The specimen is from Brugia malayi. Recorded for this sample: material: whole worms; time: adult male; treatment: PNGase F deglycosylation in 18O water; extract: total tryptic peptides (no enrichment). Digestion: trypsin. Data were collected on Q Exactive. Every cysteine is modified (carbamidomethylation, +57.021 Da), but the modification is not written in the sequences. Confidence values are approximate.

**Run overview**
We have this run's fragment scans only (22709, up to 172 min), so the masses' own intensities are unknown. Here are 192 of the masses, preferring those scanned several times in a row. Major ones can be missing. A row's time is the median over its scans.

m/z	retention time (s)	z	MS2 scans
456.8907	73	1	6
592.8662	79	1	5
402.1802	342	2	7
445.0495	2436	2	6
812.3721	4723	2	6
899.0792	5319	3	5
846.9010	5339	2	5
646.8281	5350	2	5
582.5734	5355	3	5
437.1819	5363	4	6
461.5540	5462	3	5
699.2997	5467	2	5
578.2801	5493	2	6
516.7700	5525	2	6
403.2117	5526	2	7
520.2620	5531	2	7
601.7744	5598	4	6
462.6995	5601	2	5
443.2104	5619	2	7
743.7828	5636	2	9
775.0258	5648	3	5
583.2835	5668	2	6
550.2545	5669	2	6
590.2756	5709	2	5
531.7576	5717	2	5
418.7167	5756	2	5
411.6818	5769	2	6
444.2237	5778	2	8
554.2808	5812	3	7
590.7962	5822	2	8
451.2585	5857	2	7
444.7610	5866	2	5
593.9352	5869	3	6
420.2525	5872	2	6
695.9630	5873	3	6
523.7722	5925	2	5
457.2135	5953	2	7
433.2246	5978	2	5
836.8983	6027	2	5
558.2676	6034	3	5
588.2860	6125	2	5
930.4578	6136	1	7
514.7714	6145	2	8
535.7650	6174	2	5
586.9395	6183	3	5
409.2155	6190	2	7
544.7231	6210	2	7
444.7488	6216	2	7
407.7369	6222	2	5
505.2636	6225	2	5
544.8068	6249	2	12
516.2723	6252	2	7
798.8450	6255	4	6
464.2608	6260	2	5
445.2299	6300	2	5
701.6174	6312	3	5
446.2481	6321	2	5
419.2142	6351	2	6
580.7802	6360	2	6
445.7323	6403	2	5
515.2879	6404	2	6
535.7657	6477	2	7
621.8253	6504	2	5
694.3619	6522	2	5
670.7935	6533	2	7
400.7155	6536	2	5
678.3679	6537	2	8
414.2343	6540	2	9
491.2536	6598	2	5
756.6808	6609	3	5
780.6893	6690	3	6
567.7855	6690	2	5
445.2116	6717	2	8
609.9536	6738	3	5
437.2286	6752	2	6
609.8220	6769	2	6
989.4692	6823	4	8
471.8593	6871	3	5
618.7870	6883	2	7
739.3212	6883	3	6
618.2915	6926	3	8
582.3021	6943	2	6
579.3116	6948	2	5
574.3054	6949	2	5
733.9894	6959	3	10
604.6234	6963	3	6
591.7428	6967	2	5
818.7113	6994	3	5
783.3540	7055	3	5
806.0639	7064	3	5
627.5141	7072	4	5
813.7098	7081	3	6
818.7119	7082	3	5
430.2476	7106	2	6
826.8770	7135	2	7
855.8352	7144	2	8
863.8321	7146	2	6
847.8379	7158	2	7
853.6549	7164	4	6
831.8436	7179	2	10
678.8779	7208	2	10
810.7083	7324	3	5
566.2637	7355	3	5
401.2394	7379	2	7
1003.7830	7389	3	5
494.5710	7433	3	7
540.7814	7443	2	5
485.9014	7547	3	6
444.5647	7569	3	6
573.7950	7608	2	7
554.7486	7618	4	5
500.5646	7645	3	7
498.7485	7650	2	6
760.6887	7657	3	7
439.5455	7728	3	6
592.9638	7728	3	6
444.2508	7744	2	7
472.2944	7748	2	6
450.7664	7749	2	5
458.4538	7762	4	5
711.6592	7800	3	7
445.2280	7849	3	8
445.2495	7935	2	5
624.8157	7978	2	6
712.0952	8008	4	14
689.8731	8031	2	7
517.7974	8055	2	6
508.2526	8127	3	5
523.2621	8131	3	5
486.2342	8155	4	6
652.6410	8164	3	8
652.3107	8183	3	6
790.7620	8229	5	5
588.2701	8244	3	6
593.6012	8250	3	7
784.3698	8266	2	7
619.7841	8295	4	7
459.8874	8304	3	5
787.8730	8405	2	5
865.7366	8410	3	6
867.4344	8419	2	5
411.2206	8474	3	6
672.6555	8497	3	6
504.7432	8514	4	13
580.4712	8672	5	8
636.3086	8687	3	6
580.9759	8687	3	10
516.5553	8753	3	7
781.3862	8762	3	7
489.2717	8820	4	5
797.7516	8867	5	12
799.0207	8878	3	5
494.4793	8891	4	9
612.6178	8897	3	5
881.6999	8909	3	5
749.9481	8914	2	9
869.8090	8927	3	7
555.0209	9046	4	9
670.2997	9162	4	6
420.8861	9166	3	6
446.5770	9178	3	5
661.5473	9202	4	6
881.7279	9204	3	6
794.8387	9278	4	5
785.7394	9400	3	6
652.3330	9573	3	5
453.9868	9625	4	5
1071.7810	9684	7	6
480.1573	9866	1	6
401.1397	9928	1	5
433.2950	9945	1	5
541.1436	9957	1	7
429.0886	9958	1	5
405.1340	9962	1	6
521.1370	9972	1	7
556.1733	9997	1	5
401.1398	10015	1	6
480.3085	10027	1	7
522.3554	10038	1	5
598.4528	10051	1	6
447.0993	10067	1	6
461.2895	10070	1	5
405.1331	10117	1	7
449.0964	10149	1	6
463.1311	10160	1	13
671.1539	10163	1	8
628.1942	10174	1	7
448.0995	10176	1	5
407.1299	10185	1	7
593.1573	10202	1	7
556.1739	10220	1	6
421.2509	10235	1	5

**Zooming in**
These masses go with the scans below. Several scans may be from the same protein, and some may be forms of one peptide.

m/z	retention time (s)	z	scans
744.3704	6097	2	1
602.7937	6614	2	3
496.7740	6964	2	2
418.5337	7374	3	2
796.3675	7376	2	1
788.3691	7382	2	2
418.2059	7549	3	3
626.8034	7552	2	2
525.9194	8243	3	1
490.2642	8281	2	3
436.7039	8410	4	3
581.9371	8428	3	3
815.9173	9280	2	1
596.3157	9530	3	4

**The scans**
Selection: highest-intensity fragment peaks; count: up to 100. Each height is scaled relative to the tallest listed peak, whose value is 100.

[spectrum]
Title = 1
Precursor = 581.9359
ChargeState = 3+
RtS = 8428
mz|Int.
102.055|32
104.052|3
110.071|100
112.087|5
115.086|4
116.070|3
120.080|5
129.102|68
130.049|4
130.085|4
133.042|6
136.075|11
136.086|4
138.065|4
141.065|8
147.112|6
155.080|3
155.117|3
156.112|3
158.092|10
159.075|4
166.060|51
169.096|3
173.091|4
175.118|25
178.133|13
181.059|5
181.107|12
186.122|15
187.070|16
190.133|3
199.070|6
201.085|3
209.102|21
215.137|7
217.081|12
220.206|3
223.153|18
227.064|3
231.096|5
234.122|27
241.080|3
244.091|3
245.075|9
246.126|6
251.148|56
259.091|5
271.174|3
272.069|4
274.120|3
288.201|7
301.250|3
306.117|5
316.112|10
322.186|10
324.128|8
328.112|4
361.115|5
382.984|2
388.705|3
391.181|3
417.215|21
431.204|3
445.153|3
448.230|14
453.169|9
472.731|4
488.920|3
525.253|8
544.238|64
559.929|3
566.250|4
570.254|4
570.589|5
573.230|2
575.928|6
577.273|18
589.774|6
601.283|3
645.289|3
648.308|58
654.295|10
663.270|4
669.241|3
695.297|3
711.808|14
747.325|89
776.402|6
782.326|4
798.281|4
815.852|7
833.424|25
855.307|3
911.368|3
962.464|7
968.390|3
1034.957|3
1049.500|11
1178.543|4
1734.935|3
First choice: IHADEESEGKAECLR
Chance of being right: 99%
Fragment assignments:
| m/z | ion |
|---|---|
| 102.055 | immonium E |
| 110.071 | immonium H |
| 112.087 | immonium R-NH3 |
| 133.042 | immonium C(cam) |
| 158.092 | y1-NH3 |
| 159.075 | int. AD-CO |
| 173.091 | int. AE-CO |
| 175.118 | y1 |
| 181.107 | int. HA-CO |
| 186.122 | int. GK |
| 187.070 | int. AD |
| 199.070 | int. ES-H2O |
| 201.085 | int. AE |
| 209.102 | int. HA |
| 217.081 | int. ES |
| 223.153 | a2 |
| 227.064 | int. DE-H2O |
| 231.096 | int. EE-CO |
| 241.080 | int. EE-H2O |
| 245.075 | int. DE |
| 246.126 | int. CL-CO |
| 251.148 | b2 |
| 259.091 | int. EE |
| 271.174 | y2-NH3 |
| 274.120 | int. CL |
| 288.201 | y2 |
| 316.112 | int. ADE |
| 322.186 | b3 |
| 324.128 | int. HAD |
| 361.115 | int. AEC |
| 388.705 | y6^2 |
| 417.215 | y7^2 |
| 431.204 | y3-NH3 |
| 445.153 | int. ADEE |
| 448.230 | y3 |
| 453.169 | int. HADE |
| 472.731 | y8-H2O^2 |
| 525.253 | y9^2 |
| 544.238 | y14^3 |
| 566.250 | b5 |
| 575.928 | prec-H2O^3 |
| 577.273 | y4 |
| 589.774 | y10^2 |
| 645.289 | y11-H2O^2 |
| 648.308 | y5 |
| 654.295 | y11^2 |
| 695.297 | b6 |
| 711.808 | y12^2 |
| 747.325 | y13^2 |
| 776.402 | y6 |
| 782.326 | b7 |
| 815.852 | y14^2 |
| 833.424 | y7 |
| 911.368 | b8 |
| 962.464 | y8 |
| 968.390 | b9 |
| 1049.500 | y9 |
| 1178.543 | y10 |

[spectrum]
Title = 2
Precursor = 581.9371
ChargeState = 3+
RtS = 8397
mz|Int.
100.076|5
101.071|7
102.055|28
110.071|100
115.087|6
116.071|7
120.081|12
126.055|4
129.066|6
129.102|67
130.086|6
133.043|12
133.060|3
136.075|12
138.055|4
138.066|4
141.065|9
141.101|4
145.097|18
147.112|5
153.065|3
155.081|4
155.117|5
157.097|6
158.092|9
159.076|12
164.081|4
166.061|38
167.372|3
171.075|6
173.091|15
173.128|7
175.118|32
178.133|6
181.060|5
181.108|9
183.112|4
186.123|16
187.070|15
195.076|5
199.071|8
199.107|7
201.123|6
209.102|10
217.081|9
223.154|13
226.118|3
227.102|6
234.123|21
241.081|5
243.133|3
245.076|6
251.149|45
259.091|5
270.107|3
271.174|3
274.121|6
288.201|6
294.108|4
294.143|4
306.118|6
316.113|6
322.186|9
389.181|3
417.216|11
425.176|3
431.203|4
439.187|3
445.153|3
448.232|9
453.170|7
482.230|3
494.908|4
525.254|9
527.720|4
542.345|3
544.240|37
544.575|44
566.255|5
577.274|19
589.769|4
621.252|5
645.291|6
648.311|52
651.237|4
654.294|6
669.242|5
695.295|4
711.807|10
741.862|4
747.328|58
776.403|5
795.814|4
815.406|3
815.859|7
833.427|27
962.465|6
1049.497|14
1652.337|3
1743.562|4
The same precursor as scan 1. Recurring here: that scan's y9, y9^2, y10^2, y11^2, y12^2, y13^2, y14^2 and y14^3.
First choice: IHADEESEGKAECLR
Chance of being right: 99%
Fragment assignments:
| m/z | ion |
|---|---|
| 102.055 | immonium E |
| 110.071 | immonium H |
| 133.043 | immonium C(cam) |
| 158.092 | y1-NH3 |
| 159.076 | int. AD-CO |
| 175.118 | y1 |
| 181.108 | int. HA-CO |
| 186.123 | int. GK |
| 187.070 | int. AD |
| 199.071 | int. ES-H2O |
| 209.102 | int. HA |
| 217.081 | int. ES |
| 223.154 | a2 |
| 241.081 | int. EE-H2O |
| 245.076 | int. DE |
| 251.149 | b2 |
| 259.091 | int. EE |
| 271.174 | y2-NH3 |
| 274.121 | int. CL |
| 288.201 | y2 |
| 316.113 | int. ADE |
| 322.186 | b3 |
| 417.216 | y7^2 |
| 431.203 | y3-NH3 |
| 445.153 | int. ADEE |
| 448.232 | y3 |
| 453.170 | int. HADE |
| 525.254 | y9^2 |
| 544.240 | y14^3 |
| 544.575 | y14^3 M+1 |
| 566.255 | b5 |
| 577.274 | y4 |
| 589.769 | y10^2 |
| 645.291 | y11-H2O^2 |
| 648.311 | y5 |
| 654.294 | y11^2 |
| 695.295 | b6 |
| 711.807 | y12^2 |
| 747.328 | y13^2 |
| 776.403 | y6 |
| 815.859 | y14^2 |
| 833.427 | y7 |
| 962.465 | y8 |
| 1049.497 | y9 |

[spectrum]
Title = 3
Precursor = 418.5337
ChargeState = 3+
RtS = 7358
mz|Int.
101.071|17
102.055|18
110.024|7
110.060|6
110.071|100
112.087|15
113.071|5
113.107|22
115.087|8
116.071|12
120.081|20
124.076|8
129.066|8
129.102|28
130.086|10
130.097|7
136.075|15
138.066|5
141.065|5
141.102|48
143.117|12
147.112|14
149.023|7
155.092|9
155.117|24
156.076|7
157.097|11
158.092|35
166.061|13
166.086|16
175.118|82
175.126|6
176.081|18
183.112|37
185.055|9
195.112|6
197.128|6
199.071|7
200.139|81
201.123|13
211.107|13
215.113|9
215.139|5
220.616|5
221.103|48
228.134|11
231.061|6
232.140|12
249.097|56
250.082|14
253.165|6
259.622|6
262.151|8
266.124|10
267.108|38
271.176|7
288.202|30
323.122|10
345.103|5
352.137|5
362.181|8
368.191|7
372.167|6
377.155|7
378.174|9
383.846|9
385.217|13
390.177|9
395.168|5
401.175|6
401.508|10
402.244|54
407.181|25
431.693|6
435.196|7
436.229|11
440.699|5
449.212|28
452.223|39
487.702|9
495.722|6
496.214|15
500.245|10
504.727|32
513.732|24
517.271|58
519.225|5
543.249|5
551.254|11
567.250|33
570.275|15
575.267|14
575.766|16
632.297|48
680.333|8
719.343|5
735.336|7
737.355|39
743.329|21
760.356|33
First choice: NLEHQN[Deamidated]DNLR
Chance of being right: 99%
Fragment assignments:
| m/z | ion |
|---|---|
| 101.071 | immonium Q |
| 102.055 | immonium E |
| 110.071 | immonium H |
| 112.087 | immonium R-NH3 |
| 158.092 | y1-NH3 |
| 175.118 | y1 |
| 200.139 | a2 |
| 211.107 | b2-NH3 |
| 228.134 | b2 |
| 231.061 | int. N[Deamidated]D |
| 249.097 | int. EH-H2O |
| 266.124 | int. HQ |
| 267.108 | int. EH |
| 271.176 | y2-NH3 |
| 288.202 | y2 |
| 345.103 | int. N[Deamidated]DN |
| 372.167 | y6-NH3^2 |
| 377.155 | int. EHQ-H2O |
| 385.217 | y3-NH3 |
| 395.168 | int. EHQ |
| 402.244 | y3 |
| 440.699 | y7-NH3^2 |
| 449.212 | y7^2 |
| 500.245 | y4-NH3 |
| 504.727 | y8-H2O^2 |
| 513.732 | y8^2 |
| 517.271 | y4 |
| 570.275 | y9^2 |
| 632.297 | y5 |
| 743.329 | y6-NH3 |
| 760.356 | y6 |

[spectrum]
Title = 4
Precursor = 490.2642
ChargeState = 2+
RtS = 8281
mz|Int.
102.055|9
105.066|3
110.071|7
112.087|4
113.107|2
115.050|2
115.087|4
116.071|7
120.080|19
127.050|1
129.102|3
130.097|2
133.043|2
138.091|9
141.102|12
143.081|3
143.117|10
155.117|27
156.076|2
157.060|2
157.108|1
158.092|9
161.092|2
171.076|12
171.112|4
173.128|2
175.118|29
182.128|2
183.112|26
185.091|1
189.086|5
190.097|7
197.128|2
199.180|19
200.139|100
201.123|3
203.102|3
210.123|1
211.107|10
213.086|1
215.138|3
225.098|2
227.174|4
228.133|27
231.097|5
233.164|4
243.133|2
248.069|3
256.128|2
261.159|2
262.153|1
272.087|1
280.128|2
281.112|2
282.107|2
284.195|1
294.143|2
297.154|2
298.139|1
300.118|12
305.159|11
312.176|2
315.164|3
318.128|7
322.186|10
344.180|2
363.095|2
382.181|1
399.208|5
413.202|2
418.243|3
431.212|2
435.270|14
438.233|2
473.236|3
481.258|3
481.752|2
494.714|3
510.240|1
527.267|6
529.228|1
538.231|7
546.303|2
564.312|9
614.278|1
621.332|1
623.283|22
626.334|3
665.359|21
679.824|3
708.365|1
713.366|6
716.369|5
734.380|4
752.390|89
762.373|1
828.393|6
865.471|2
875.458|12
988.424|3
First choice: NLSTELFR
Chance of being right: 99%
Fragment assignments:
| m/z | ion |
|---|---|
| 102.055 | immonium E |
| 112.087 | immonium R-NH3 |
| 120.080 | immonium F |
| 157.108 | y1-H2O |
| 158.092 | y1-NH3 |
| 161.092 | int. ST-CO |
| 171.076 | int. ST-H2O |
| 173.128 | int. LS-CO |
| 175.118 | y1 |
| 183.112 | int. LS-H2O |
| 189.086 | int. ST |
| 200.139 | a2 |
| 201.123 | int. LS |
| 203.102 | int. TE-CO |
| 210.123 | b2-H2O |
| 211.107 | b2-NH3 |
| 213.086 | int. TE-H2O |
| 215.138 | int. EL-CO |
| 228.133 | b2 |
| 231.097 | int. TE |
| 233.164 | int. LF-CO |
| 243.133 | int. EL |
| 261.159 | int. LF |
| 297.154 | b3-H2O |
| 298.139 | b3-NH3 |
| 300.118 | int. STE-H2O |
| 305.159 | y2-NH3 |
| 315.164 | b3 |
| 318.128 | int. STE |
| 322.186 | y2 |
| 344.180 | int. TEL |
| 418.243 | y3-NH3 |
| 431.212 | int. LSTE |
| 435.270 | y3 |
| 481.258 | prec-H2O^2 |
| 481.752 | prec-NH3^2 |
| 546.303 | y4-H2O |
| 564.312 | y4 |
| 665.359 | y5 |
| 734.380 | y6-H2O |
| 752.390 | y6 |
| 865.471 | y7 |
Probably mixed in: LIGLSCDSVQSHR [z=3] - b2 227.174, b3 284.195, y2 312.176, y3 399.208, y4 527.267, y5 626.334, y6 713.366, y7 828.393, y8 988.424

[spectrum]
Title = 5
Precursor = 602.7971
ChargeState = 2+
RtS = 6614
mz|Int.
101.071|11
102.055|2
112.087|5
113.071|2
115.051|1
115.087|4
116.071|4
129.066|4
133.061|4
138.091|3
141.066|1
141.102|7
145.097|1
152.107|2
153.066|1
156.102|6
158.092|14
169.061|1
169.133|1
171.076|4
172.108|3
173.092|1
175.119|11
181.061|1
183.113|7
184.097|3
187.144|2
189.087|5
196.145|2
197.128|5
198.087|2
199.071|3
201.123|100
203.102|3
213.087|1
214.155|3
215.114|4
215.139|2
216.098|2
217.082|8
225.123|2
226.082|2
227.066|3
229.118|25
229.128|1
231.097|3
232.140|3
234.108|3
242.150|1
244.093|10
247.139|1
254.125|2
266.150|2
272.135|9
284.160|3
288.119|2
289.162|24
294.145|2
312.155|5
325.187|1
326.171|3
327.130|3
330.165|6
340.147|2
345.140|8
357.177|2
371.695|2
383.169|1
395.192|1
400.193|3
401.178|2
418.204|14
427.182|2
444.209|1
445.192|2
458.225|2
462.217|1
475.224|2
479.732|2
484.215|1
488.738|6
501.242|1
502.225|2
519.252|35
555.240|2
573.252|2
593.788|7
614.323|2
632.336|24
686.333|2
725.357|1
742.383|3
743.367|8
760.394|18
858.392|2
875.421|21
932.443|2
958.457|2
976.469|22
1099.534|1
First choice: DLTDQLTEGGR
Chance of being right: 90%
Fragment assignments:
| m/z | ion |
|---|---|
| 101.071 | immonium Q |
| 102.055 | immonium E |
| 112.087 | immonium R-NH3 |
| 115.051 | int. GG |
| 158.092 | y1-NH3 |
| 175.119 | y1 |
| 187.144 | int. LT-CO |
| 189.087 | int. TD-CO |
| 197.128 | int. LT-H2O |
| 199.071 | int. TD-H2O |
| 201.123 | a2 |
| 203.102 | int. TE-CO |
| 213.087 | int. TE-H2O |
| 214.155 | int. QL-CO |
| 215.114 | y2-NH3 |
| 215.139 | int. LT |
| 216.098 | int. DQ-CO |
| 217.082 | int. TD |
| 229.118 | b2 |
| 231.097 | int. TE |
| 232.140 | y2 |
| 242.150 | int. QL |
| 244.093 | int. DQ |
| 272.135 | y3-NH3 |
| 288.119 | int. TEG |
| 289.162 | y3 |
| 312.155 | b3-H2O |
| 327.130 | int. TDQ-H2O |
| 330.165 | b3 |
| 345.140 | int. TDQ |
| 357.177 | int. DQL |
| 371.695 | y7-H2O^2 |
| 400.193 | y4-H2O |
| 401.178 | y4-NH3 |
| 418.204 | y4 |
| 427.182 | b4-H2O |
| 445.192 | b4 |
| 458.225 | int. LTDQ |
| 479.732 | y9-H2O^2 |
| 488.738 | y9^2 |
| 501.242 | y5-H2O |
| 502.225 | y5-NH3 |
| 519.252 | y5 |
| 555.240 | b5-H2O |
| 573.252 | b5 |
| 593.788 | prec-H2O^2 |
| 614.323 | y6-H2O |
| 632.336 | y6 |
| 686.333 | b6 |
| 742.383 | y7-H2O |
| 743.367 | y7-NH3 |
| 760.394 | y7 |
| 858.392 | y8-NH3 |
| 875.421 | y8 |
| 958.457 | y9-H2O |
| 976.469 | y9 |

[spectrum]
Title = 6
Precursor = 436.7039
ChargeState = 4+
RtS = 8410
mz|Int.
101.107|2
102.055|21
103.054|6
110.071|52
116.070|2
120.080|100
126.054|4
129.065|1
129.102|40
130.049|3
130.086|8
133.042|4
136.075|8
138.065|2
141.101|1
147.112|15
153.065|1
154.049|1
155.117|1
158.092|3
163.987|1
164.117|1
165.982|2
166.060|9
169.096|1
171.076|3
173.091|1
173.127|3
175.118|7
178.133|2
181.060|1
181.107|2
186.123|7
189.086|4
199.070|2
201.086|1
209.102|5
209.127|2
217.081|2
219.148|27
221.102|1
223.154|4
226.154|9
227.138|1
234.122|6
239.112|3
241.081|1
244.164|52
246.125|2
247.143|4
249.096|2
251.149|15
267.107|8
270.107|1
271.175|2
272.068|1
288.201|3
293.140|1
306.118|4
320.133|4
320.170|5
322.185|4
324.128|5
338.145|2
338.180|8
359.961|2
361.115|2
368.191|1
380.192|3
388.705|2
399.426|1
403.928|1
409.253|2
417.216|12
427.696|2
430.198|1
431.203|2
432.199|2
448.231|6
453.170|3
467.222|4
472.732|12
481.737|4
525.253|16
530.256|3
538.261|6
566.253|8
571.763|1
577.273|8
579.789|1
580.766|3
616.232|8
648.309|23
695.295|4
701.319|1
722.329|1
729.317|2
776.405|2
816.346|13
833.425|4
The same neutral mass as scan 1, in a different charge state and at about the same time. The peaks in common include that scan's y3, y4, y5, y6, y6^2, y7, y7^2 and y9^2.
First choice: IHADEESEGKAECLR
Chance of being right: 99%
Fragment assignments:
| m/z | ion |
|---|---|
| 101.107 | immonium K |
| 102.055 | immonium E |
| 110.071 | immonium H |
| 133.042 | immonium C(cam) |
| 158.092 | y1-NH3 |
| 175.118 | y1 |
| 223.154 | a2 |
| 251.149 | b2 |
| 271.175 | y2-NH3 |
| 288.201 | y2 |
| 322.185 | b3 |
| 324.128 | int. HAD |
| 361.115 | int. AEC |
| 380.192 | y6-NH3^2 |
| 388.705 | y6^2 |
| 417.216 | y7^2 |
| 431.203 | y3-NH3 |
| 432.199 | prec-H2O^4 |
| 448.231 | y3 |
| 453.170 | int. HADE |
| 472.732 | y8-H2O^2 |
| 481.737 | y8^2 |
| 525.253 | y9^2 |
| 538.261 | a5 |
| 566.253 | b5 |
| 577.273 | y4 |
| 580.766 | y10-H2O^2 |
| 648.309 | y5 |
| 695.295 | b6 |
| 776.405 | y6 |
| 833.425 | y7 |

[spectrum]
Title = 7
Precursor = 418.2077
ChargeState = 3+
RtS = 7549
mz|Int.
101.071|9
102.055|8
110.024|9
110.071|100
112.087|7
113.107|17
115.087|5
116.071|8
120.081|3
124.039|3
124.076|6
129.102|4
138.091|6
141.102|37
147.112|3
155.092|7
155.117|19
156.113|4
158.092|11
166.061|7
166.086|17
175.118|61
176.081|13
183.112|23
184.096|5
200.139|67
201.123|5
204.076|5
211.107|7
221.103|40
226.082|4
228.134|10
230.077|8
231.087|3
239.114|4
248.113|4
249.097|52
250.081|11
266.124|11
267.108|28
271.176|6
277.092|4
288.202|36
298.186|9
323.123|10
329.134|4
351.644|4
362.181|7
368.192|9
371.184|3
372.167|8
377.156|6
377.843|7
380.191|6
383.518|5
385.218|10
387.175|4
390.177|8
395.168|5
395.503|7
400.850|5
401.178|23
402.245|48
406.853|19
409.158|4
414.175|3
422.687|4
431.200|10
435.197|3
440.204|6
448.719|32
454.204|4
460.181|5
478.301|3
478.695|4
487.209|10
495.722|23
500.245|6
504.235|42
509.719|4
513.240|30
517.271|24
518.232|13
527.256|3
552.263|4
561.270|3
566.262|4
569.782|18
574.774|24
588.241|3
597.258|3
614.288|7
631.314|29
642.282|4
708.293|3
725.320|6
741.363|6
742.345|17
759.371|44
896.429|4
Against scan 3, this peptide measures about 0.98 Da lighter. Shared peaks include scan 3's b2, y1, y2, y3 and y4. Shifted by that mass, divided by the ion's charge: scan 3's y5 to 631.314, y6 to 759.371, y7^2 to 448.719, y8^2 to 513.240, y9^2 to 569.782.
First choice: NLEHQNDNLR
Chance of being right: 99%
Fragment assignments:
| m/z | ion |
|---|---|
| 101.071 | immonium Q |
| 102.055 | immonium E |
| 110.071 | immonium H |
| 112.087 | immonium R-NH3 |
| 158.092 | y1-NH3 |
| 175.118 | y1 |
| 200.139 | a2 |
| 211.107 | b2-NH3 |
| 228.134 | b2 |
| 230.077 | int. ND |
| 239.114 | int. EH-CO |
| 249.097 | int. EH-H2O |
| 266.124 | int. HQ |
| 267.108 | int. EH |
| 271.176 | y2-NH3 |
| 288.202 | y2 |
| 371.184 | y6-H2O^2 |
| 377.156 | int. EHQ-H2O |
| 380.191 | y6^2 |
| 385.218 | y3-NH3 |
| 395.168 | int. EHQ |
| 402.245 | y3 |
| 440.204 | y7-NH3^2 |
| 448.719 | y7^2 |
| 500.245 | y4-NH3 |
| 504.235 | y8-H2O^2 |
| 513.240 | y8^2 |
| 517.271 | y4 |
| 561.270 | y9-NH3^2 |
| 569.782 | y9^2 |
| 614.288 | y5-NH3 |
| 631.314 | y5 |
| 741.363 | y6-H2O |
| 742.345 | y6-NH3 |
| 759.371 | y6 |
| 896.429 | y7 |

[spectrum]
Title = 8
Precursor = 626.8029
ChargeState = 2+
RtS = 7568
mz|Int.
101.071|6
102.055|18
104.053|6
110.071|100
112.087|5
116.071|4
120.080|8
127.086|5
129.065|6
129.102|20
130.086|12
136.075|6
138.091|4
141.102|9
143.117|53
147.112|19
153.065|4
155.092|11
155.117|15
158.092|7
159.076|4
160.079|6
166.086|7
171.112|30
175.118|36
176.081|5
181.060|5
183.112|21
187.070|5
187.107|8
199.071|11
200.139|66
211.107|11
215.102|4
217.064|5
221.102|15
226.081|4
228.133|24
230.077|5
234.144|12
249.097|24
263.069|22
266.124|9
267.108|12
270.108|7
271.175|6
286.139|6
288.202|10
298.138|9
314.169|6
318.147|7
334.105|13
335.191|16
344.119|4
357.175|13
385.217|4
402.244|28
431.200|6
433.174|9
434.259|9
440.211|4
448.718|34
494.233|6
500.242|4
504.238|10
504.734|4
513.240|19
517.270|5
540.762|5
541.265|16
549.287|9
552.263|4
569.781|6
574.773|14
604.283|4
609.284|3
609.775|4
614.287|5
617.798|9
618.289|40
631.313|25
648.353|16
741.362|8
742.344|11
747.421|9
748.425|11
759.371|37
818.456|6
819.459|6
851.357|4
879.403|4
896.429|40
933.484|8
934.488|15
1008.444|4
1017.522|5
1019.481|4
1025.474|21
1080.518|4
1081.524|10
Same neutral mass as scan 7, at another charge and at about the same time. Shared peaks include scan 7's y3, y4, y5, y6, y7, y7^2, y8^2 and y9^2.
First choice: NLEHQNDNLR
Chance of being right: 99%
Fragment assignments:
| m/z | ion |
|---|---|
| 101.071 | immonium Q |
| 102.055 | immonium E |
| 110.071 | immonium H |
| 112.087 | immonium R-NH3 |
| 158.092 | y1-NH3 |
| 175.118 | y1 |
| 200.139 | a2 |
| 211.107 | b2-NH3 |
| 228.133 | b2 |
| 230.077 | int. ND |
| 249.097 | int. EH-H2O |
| 266.124 | int. HQ |
| 267.108 | int. EH |
| 271.175 | y2-NH3 |
| 288.202 | y2 |
| 344.119 | int. NDN |
| 357.175 | b3 |
| 385.217 | y3-NH3 |
| 402.244 | y3 |
| 448.718 | y7^2 |
| 494.233 | b4 |
| 500.242 | y4-NH3 |
| 504.238 | y8-H2O^2 |
| 513.240 | y8^2 |
| 517.270 | y4 |
| 569.781 | y9^2 |
| 604.283 | b5-H2O |
| 614.287 | y5-NH3 |
| 617.798 | prec-H2O^2 |
| 618.289 | prec-NH3^2 |
| 631.313 | y5 |
| 741.362 | y6-H2O |
| 742.344 | y6-NH3 |
| 759.371 | y6 |
| 851.357 | b7 |
| 879.403 | y7-NH3 |
| 896.429 | y7 |
| 1008.444 | y8-NH3 |
| 1025.474 | y8 |
Probably mixed in: AVM[Oxidation]DAVVDVTSK [z=2] - y1 147.112, b2 171.112, y2 234.144, b3 318.147, y3 335.191, b4 433.174, y4 434.259, y5 549.287, y6 648.353, y7 747.421, y8 818.456, y9 933.484, y10 1080.518

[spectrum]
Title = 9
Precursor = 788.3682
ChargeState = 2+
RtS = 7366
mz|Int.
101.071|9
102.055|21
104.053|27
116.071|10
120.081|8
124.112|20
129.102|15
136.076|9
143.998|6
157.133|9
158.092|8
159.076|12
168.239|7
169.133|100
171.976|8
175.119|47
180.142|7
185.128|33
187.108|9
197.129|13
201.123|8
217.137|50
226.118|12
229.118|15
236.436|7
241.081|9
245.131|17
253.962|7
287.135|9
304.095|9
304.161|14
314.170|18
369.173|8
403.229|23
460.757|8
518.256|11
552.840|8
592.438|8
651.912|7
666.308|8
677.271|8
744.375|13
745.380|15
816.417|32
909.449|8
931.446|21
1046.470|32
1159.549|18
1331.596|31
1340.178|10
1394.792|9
First choice: LMGDLDDAQVDVER
Chance of being right: 99%
Fragment assignments:
| m/z | ion |
|---|---|
| 101.071 | immonium Q |
| 102.055 | immonium E |
| 104.053 | immonium M |
| 158.092 | y1-NH3 |
| 175.119 | y1 |
| 201.123 | int. DL-CO |
| 217.137 | a2 |
| 229.118 | int. DL |
| 245.131 | b2 |
| 287.135 | y2-NH3 |
| 304.095 | int. MGD |
| 304.161 | y2 |
| 314.170 | int. VDV |
| 403.229 | y3 |
| 518.256 | y4 |
| 666.308 | y12^2 |
| 745.380 | y6 |
| 816.417 | y7 |
| 931.446 | y8 |
| 1046.470 | y9 |
| 1159.549 | y10 |
| 1331.596 | y12 |

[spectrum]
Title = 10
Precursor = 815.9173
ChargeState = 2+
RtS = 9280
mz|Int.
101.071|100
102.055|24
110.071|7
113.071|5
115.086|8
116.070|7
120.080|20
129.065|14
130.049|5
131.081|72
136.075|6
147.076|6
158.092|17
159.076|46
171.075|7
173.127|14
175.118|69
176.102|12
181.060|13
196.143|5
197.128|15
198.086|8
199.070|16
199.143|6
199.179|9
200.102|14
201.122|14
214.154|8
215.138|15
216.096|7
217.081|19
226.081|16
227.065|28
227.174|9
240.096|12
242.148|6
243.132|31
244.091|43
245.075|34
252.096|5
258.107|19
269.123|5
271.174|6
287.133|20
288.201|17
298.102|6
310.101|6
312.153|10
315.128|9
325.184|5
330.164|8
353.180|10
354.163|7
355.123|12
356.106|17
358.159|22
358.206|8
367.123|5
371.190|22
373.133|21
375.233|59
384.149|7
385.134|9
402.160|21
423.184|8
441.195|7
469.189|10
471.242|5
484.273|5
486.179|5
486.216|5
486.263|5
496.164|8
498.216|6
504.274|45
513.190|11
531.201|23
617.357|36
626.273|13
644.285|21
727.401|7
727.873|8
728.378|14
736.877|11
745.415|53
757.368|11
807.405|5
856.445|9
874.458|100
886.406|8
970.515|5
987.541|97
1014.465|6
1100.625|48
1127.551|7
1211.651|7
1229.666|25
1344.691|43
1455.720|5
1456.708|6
First choice: SAQDELLEQIESLR
Chance of being right: 99%
Fragment assignments:
| m/z | ion |
|---|---|
| 101.071 | immonium Q |
| 102.055 | immonium E |
| 131.081 | a2 |
| 158.092 | y1-NH3 |
| 159.076 | b2 |
| 173.127 | int. SL-CO |
| 175.118 | y1 |
| 199.070 | int. ES-H2O |
| 199.179 | int. LL-CO |
| 200.102 | int. AQ |
| 201.122 | int. SL |
| 214.154 | int. QI-CO |
| 215.138 | int. EL-CO |
| 216.096 | int. QD-CO |
| 217.081 | int. ES |
| 227.065 | int. DE-H2O |
| 227.174 | int. LL |
| 240.096 | int. EQ-H2O |
| 242.148 | int. QI |
| 243.132 | int. EL |
| 244.091 | int. QD |
| 245.075 | int. DE |
| 258.107 | int. EQ |
| 269.123 | b3-H2O |
| 271.174 | y2-NH3 |
| 287.133 | b3 |
| 288.201 | y2 |
| 312.153 | int. IES-H2O |
| 315.128 | int. AQD |
| 330.164 | int. IES |
| 353.180 | int. LEQ-H2O |
| 355.123 | int. QDE-H2O |
| 358.159 | int. DEL |
| 358.206 | y3-NH3 |
| 371.190 | int. LEQ |
| 373.133 | int. QDE |
| 375.233 | y3 |
| 384.149 | b4-H2O |
| 385.134 | b4-NH3 |
| 402.160 | b4 |
| 471.242 | int. DELL |
| 484.273 | int. LLEQ |
| 486.216 | int. QDEL |
| 486.263 | y4-H2O |
| 504.274 | y4 |
| 513.190 | b5-H2O |
| 531.201 | b5 |
| 617.357 | y5 |
| 626.273 | b6-H2O |
| 644.285 | b6 |
| 727.401 | y6-H2O |
| 727.873 | y12-H2O^2 |
| 728.378 | y12-H2O^2 M+1 |
| 736.877 | y12^2 |
| 745.415 | y6 |
| 757.368 | b7 |
| 807.405 | prec-NH3^2 |
| 856.445 | y7-H2O |
| 874.458 | y7 |
| 886.406 | b8 |
| 970.515 | y8-NH3 |
| 987.541 | y8 |
| 1014.465 | b9 |
| 1100.625 | y9 |
| 1127.551 | b10 |
| 1211.651 | y10-H2O |
| 1229.666 | y10 |
| 1344.691 | y11 |
| 1455.720 | y12-NH3 |
| 1456.708 | b13 |

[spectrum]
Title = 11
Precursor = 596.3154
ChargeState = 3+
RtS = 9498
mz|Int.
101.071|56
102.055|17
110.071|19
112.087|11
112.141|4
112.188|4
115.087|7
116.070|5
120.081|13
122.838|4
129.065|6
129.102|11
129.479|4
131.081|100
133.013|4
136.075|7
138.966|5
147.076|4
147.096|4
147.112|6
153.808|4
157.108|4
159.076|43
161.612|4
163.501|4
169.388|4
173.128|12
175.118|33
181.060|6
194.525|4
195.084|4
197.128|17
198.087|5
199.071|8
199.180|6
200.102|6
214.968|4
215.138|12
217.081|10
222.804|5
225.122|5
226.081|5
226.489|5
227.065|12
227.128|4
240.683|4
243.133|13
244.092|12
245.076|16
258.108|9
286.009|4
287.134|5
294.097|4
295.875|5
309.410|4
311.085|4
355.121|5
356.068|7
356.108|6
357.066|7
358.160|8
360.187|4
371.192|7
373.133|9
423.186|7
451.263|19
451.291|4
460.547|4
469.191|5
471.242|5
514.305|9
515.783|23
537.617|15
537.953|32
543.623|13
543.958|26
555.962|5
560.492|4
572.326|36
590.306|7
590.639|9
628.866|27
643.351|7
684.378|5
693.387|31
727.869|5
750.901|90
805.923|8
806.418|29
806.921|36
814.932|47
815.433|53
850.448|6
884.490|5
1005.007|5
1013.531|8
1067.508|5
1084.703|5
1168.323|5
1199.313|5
Relative to scan 10, this peptide measures about 156.10 Da heavier. The peaks in common include scan 10's b2, b3 and y1. Moved by the same mass, divided by the ion's charge: that scan's y12^2 to 814.932 (y13^2 here).
First choice: SAQDELLEQIESLRR
Chance of being right: 99%
Fragment assignments:
| m/z | ion |
|---|---|
| 101.071 | immonium Q |
| 102.055 | immonium E |
| 112.087 | immonium R-NH3 |
| 131.081 | a2 |
| 157.108 | y1-H2O |
| 159.076 | b2 |
| 175.118 | y1 |
| 199.071 | int. ES-H2O |
| 200.102 | int. AQ |
| 215.138 | int. EL-CO |
| 217.081 | int. ES |
| 225.122 | int. EL-H2O |
| 227.065 | int. DE-H2O |
| 243.133 | int. EL |
| 244.092 | int. QD |
| 245.076 | int. DE |
| 258.108 | int. EQ |
| 287.134 | b3 |
| 355.121 | int. QDE-H2O |
| 358.160 | int. DEL |
| 371.192 | int. LEQ |
| 373.133 | int. QDE |
| 451.263 | y7^2 |
| 471.242 | int. DELL |
| 514.305 | y4-NH3 |
| 515.783 | y8^2 |
| 543.623 | y13^3 |
| 572.326 | y9^2 |
| 590.306 | prec-H2O^3 |
| 590.639 | prec-NH3^3 |
| 628.866 | y10^2 |
| 643.351 | y5-NH3 |
| 684.378 | y11-H2O^2 |
| 693.387 | y11^2 |
| 750.901 | y12^2 |
| 805.923 | y13-H2O^2 |
| 806.418 | y13-NH3^2 |
| 806.921 | y13-NH3^2 M+1 |
| 814.932 | y13^2 |
| 815.433 | y13^2 M+1 |
| 850.448 | y14^2 |
| 884.490 | y7-NH3 |
| 1013.531 | y8-NH3 |

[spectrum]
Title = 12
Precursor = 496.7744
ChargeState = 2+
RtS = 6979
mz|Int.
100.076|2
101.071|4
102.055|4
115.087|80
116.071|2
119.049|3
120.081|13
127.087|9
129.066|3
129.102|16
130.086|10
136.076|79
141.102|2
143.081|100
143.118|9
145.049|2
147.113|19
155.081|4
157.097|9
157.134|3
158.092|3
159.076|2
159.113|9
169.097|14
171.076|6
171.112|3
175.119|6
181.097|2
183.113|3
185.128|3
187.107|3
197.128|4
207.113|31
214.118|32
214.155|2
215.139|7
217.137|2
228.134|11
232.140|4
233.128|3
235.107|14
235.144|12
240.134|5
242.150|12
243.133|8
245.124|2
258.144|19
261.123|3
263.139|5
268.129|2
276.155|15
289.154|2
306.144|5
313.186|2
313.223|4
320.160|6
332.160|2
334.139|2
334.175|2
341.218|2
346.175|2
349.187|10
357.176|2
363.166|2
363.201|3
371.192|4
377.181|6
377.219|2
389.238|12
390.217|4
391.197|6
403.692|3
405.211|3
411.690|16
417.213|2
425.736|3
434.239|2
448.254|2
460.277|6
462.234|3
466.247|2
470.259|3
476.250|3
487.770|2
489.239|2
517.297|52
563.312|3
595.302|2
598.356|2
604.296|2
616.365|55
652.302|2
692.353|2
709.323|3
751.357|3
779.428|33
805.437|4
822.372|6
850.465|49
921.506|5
First choice: AAAYVGALEK
Chance of being right: 99%
Fragment assignments:
| m/z | ion |
|---|---|
| 101.071 | int. GA-CO |
| 102.055 | immonium E |
| 115.087 | a2 |
| 129.066 | int. GA |
| 129.102 | y1-H2O |
| 130.086 | y1-NH3 |
| 136.076 | immonium Y |
| 143.081 | b2 |
| 147.113 | y1 |
| 157.097 | int. VG |
| 157.134 | int. AL-CO |
| 185.128 | int. AL |
| 207.113 | int. AY-CO |
| 214.118 | b3 |
| 215.139 | int. LE-CO |
| 228.134 | int. VGA |
| 235.107 | int. AY |
| 235.144 | int. YV-CO |
| 242.150 | int. GAL |
| 243.133 | int. LE |
| 258.144 | y2-H2O |
| 263.139 | int. YV |
| 276.155 | y2 |
| 306.144 | int. AAY |
| 320.160 | int. YVG |
| 334.175 | int. AYV |
| 341.218 | int. VGAL |
| 349.187 | a4 |
| 371.192 | int. GALE |
| 377.181 | b4 |
| 389.238 | y3 |
| 390.217 | y7^2 |
| 391.197 | int. AYVG |
| 405.211 | int. AAYV |
| 425.736 | y8^2 |
| 448.254 | a5 |
| 460.277 | y4 |
| 476.250 | b5 |
| 487.770 | prec-H2O^2 |
| 517.297 | y5 |
| 598.356 | y6-H2O |
| 616.365 | y6 |
| 779.428 | y7 |
| 850.465 | y8 |
| 921.506 | y9 |

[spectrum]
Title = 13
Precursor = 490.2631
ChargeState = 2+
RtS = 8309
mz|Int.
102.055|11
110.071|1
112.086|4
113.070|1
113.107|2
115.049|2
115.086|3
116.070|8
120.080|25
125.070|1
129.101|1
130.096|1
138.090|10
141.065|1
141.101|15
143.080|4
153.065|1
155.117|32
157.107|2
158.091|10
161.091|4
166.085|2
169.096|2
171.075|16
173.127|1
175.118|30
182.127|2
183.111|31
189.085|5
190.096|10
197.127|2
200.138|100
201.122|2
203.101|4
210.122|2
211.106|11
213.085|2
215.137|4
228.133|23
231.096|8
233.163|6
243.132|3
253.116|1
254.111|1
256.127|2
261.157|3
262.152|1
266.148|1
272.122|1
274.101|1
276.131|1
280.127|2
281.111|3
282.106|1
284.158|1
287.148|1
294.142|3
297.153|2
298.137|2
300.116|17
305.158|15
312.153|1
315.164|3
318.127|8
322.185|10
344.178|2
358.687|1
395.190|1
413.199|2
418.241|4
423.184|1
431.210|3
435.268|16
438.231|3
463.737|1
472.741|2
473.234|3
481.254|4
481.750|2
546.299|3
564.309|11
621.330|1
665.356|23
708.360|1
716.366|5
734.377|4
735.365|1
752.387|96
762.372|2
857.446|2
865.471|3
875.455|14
The same precursor as scan 4 and at about the same time. Shared peaks include scan 4's b3, y1, y2, y3, y4, y5, y6 and y7.
First choice: NLSTELFR
Chance of being right: 99%
Fragment assignments:
| m/z | ion |
|---|---|
| 102.055 | immonium E |
| 112.086 | immonium R-NH3 |
| 120.080 | immonium F |
| 157.107 | y1-H2O |
| 158.091 | y1-NH3 |
| 161.091 | int. ST-CO |
| 171.075 | int. ST-H2O |
| 173.127 | int. LS-CO |
| 175.118 | y1 |
| 183.111 | int. LS-H2O |
| 189.085 | int. ST |
| 200.138 | a2 |
| 201.122 | int. LS |
| 203.101 | int. TE-CO |
| 210.122 | b2-H2O |
| 211.106 | b2-NH3 |
| 213.085 | int. TE-H2O |
| 215.137 | int. EL-CO |
| 228.133 | b2 |
| 231.096 | int. TE |
| 233.163 | int. LF-CO |
| 243.132 | int. EL |
| 261.157 | int. LF |
| 297.153 | b3-H2O |
| 298.137 | b3-NH3 |
| 300.116 | int. STE-H2O |
| 305.158 | y2-NH3 |
| 315.164 | b3 |
| 318.127 | int. STE |
| 322.185 | y2 |
| 344.178 | int. TEL |
| 418.241 | y3-NH3 |
| 431.210 | int. LSTE |
| 435.268 | y3 |
| 481.254 | prec-H2O^2 |
| 481.750 | prec-NH3^2 |
| 546.299 | y4-H2O |
| 564.309 | y4 |
| 665.356 | y5 |
| 734.377 | y6-H2O |
| 735.365 | y6-NH3 |
| 752.387 | y6 |
| 865.471 | y7 |

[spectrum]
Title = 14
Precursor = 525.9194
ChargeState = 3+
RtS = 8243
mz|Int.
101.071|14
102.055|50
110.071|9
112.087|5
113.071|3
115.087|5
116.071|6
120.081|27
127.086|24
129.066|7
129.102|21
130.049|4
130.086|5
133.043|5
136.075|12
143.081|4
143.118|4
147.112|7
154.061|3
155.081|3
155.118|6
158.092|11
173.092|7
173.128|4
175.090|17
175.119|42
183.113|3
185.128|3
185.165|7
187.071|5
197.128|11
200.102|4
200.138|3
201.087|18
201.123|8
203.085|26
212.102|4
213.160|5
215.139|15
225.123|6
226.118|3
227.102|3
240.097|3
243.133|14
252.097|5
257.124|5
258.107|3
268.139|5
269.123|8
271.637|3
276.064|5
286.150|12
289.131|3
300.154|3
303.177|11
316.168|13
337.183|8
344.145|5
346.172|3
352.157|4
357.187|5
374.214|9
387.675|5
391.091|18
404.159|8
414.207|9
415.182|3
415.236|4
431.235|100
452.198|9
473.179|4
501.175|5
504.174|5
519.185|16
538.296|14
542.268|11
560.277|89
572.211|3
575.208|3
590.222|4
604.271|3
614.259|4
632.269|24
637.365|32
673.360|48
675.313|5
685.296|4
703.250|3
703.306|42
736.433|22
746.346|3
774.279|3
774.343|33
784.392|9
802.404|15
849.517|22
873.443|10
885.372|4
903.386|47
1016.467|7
First choice: KCDDLAAELEGAQR
Chance of being right: 99%
Fragment assignments:
| m/z | ion |
|---|---|
| 101.071 | immonium Q |
| 102.055 | immonium E |
| 112.087 | immonium R-NH3 |
| 115.087 | int. AA-CO |
| 129.066 | int. GA |
| 133.043 | immonium C(cam) |
| 143.081 | int. AA |
| 158.092 | y1-NH3 |
| 173.092 | int. AE-CO |
| 175.119 | y1 |
| 185.128 | int. LA |
| 187.071 | int. EG |
| 200.102 | int. AQ |
| 201.087 | int. AE |
| 215.139 | int. EL-CO |
| 225.123 | int. EL-H2O |
| 240.097 | int. EGA-H2O |
| 243.133 | int. EL |
| 257.124 | int. GAQ |
| 258.107 | int. EGA |
| 271.637 | y5-H2O^2 |
| 276.064 | int. CD |
| 286.150 | y2-NH3 |
| 289.131 | b2 |
| 300.154 | int. DLA |
| 303.177 | y2 |
| 337.183 | y6^2 |
| 344.145 | int. DDL |
| 352.157 | b6^2 |
| 357.187 | y3-NH3 |
| 374.214 | y3 |
| 387.675 | b7^2 |
| 391.091 | int. CDD |
| 404.159 | b3 |
| 414.207 | y4-NH3 |
| 415.182 | int. DDLA |
| 431.235 | y4 |
| 452.198 | b8^2 |
| 501.175 | b4-H2O |
| 504.174 | int. CDDL |
| 519.185 | b4 |
| 542.268 | y5-H2O |
| 560.277 | y5 |
| 604.271 | a5 |
| 614.259 | b5-H2O |
| 632.269 | b5 |
| 673.360 | y6 |
| 675.313 | a6 |
| 685.296 | b6-H2O |
| 703.306 | b6 |
| 746.346 | a7 |
| 774.343 | b7 |
| 784.392 | y7-H2O |
| 802.404 | y7 |
| 873.443 | y8 |
| 885.372 | b8-H2O |
| 903.386 | b8 |
| 1016.467 | b9 |

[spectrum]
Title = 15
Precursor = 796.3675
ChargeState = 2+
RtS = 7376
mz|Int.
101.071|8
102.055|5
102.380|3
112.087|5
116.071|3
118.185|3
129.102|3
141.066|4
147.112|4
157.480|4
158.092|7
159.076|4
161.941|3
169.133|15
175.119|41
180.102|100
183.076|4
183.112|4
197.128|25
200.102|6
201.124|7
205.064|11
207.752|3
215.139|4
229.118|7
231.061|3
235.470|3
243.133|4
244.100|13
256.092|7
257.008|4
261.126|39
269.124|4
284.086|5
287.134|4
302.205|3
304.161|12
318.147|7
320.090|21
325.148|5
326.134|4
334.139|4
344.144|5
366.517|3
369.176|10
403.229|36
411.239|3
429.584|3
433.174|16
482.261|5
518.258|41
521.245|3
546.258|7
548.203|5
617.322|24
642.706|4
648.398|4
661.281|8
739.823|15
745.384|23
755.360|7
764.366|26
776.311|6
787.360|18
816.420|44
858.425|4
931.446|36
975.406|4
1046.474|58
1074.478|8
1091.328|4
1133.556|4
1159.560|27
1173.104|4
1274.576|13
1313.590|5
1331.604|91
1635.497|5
Compared with scan 9, this peptide measures about 16.00 Da heavier. The peaks in common include that scan's y3, y4, y6, y7, y8, y9, y10 and y12. Shifted by that mass: scan 9's b2 to 261.126.
First choice: LM[Oxidation]GDLDDAQVDVER
Chance of being right: 99%
Fragment assignments:
| m/z | ion |
|---|---|
| 101.071 | immonium Q |
| 102.055 | immonium E |
| 112.087 | immonium R-NH3 |
| 158.092 | y1-NH3 |
| 175.119 | y1 |
| 197.128 | b2-CH4SO |
| 200.102 | int. AQ |
| 201.124 | int. DL-CO |
| 205.064 | int. M[Oxidation]G |
| 229.118 | int. DL |
| 231.061 | int. DD |
| 261.126 | b2 |
| 287.134 | y2-NH3 |
| 304.161 | y2 |
| 318.147 | b3 |
| 320.090 | int. M[Oxidation]GD |
| 344.144 | int. DLD |
| 369.176 | b4-CH4SO |
| 403.229 | y3 |
| 433.174 | b4 |
| 482.261 | b5-CH4SO |
| 518.258 | y4 |
| 546.258 | b5 |
| 617.322 | y5 |
| 661.281 | b6 |
| 739.823 | y13^2 |
| 745.384 | y6 |
| 764.366 | prec-CH4SO^2 |
| 776.311 | b7 |
| 787.360 | prec-H2O^2 |
| 816.420 | y7 |
| 931.446 | y8 |
| 975.406 | b9 |
| 1046.474 | y9 |
| 1074.478 | b10 |
| 1159.560 | y10 |
| 1274.576 | y11 |
| 1313.590 | y12-H2O |
| 1331.604 | y12 |

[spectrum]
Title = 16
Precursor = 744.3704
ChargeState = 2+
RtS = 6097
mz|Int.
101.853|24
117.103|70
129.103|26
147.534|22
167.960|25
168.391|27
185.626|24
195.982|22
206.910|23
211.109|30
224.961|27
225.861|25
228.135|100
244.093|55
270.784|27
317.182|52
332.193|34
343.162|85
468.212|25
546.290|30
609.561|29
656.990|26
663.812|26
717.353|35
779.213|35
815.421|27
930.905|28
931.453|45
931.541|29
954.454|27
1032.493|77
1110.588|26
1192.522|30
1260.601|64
First choice: VQDLTDVNEAANAK
Chance of being right: 90%
Fragment assignments:
| m/z | ion |
|---|---|
| 129.103 | y1-H2O |
| 211.109 | b2-NH3 |
| 228.135 | b2 |
| 332.193 | y3 |
| 343.162 | b3 |
| 717.353 | y7 |
| 931.453 | y9 |
| 1032.493 | y10 |
| 1260.601 | y12 |

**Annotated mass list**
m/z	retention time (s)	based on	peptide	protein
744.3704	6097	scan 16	VQDLTDVNEAANAK	Bma-myo-3
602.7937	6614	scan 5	DLTDQLTEGGR	Bma-myo-3
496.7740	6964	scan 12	AAAYVGALEK	Bma-myo-3
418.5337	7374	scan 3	NLEHQN[Deamidated]DNLR	Bma-myo-3
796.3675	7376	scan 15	LM[Oxidation]GDLDDAQVDVER	Bma-myo-3
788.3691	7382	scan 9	LMGDLDDAQVDVER	Bma-myo-3
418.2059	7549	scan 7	NLEHQNDNLR	Bma-myo-3
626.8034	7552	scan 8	NLEHQNDNLR	Bma-myo-3
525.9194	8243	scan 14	KCDDLAAELEGAQR	Bma-myo-3
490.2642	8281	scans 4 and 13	NLSTELFR	Bma-myo-3
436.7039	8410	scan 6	IHADEESEGKAECLR	Bma-myo-3
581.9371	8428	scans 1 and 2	IHADEESEGKAECLR	Bma-myo-3
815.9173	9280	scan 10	SAQDELLEQIESLR	Bma-myo-3
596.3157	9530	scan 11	SAQDELLEQIESLRR	Bma-myo-3

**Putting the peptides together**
- Scans 1, 2, 3, 4, 5, 6, 7, 8, 9, 10, 11, 12, 13, 14, 15 and 16: 10 peptides of BMA-MYO-3 (Bma-myo-3, A0A1P6BIP7). These scans cover residues 1349-1373, 1411-1424, 1435-1458, 1473-1486, 1490-1497, 1500-1514 and 1525-1535 of its 1965 residues.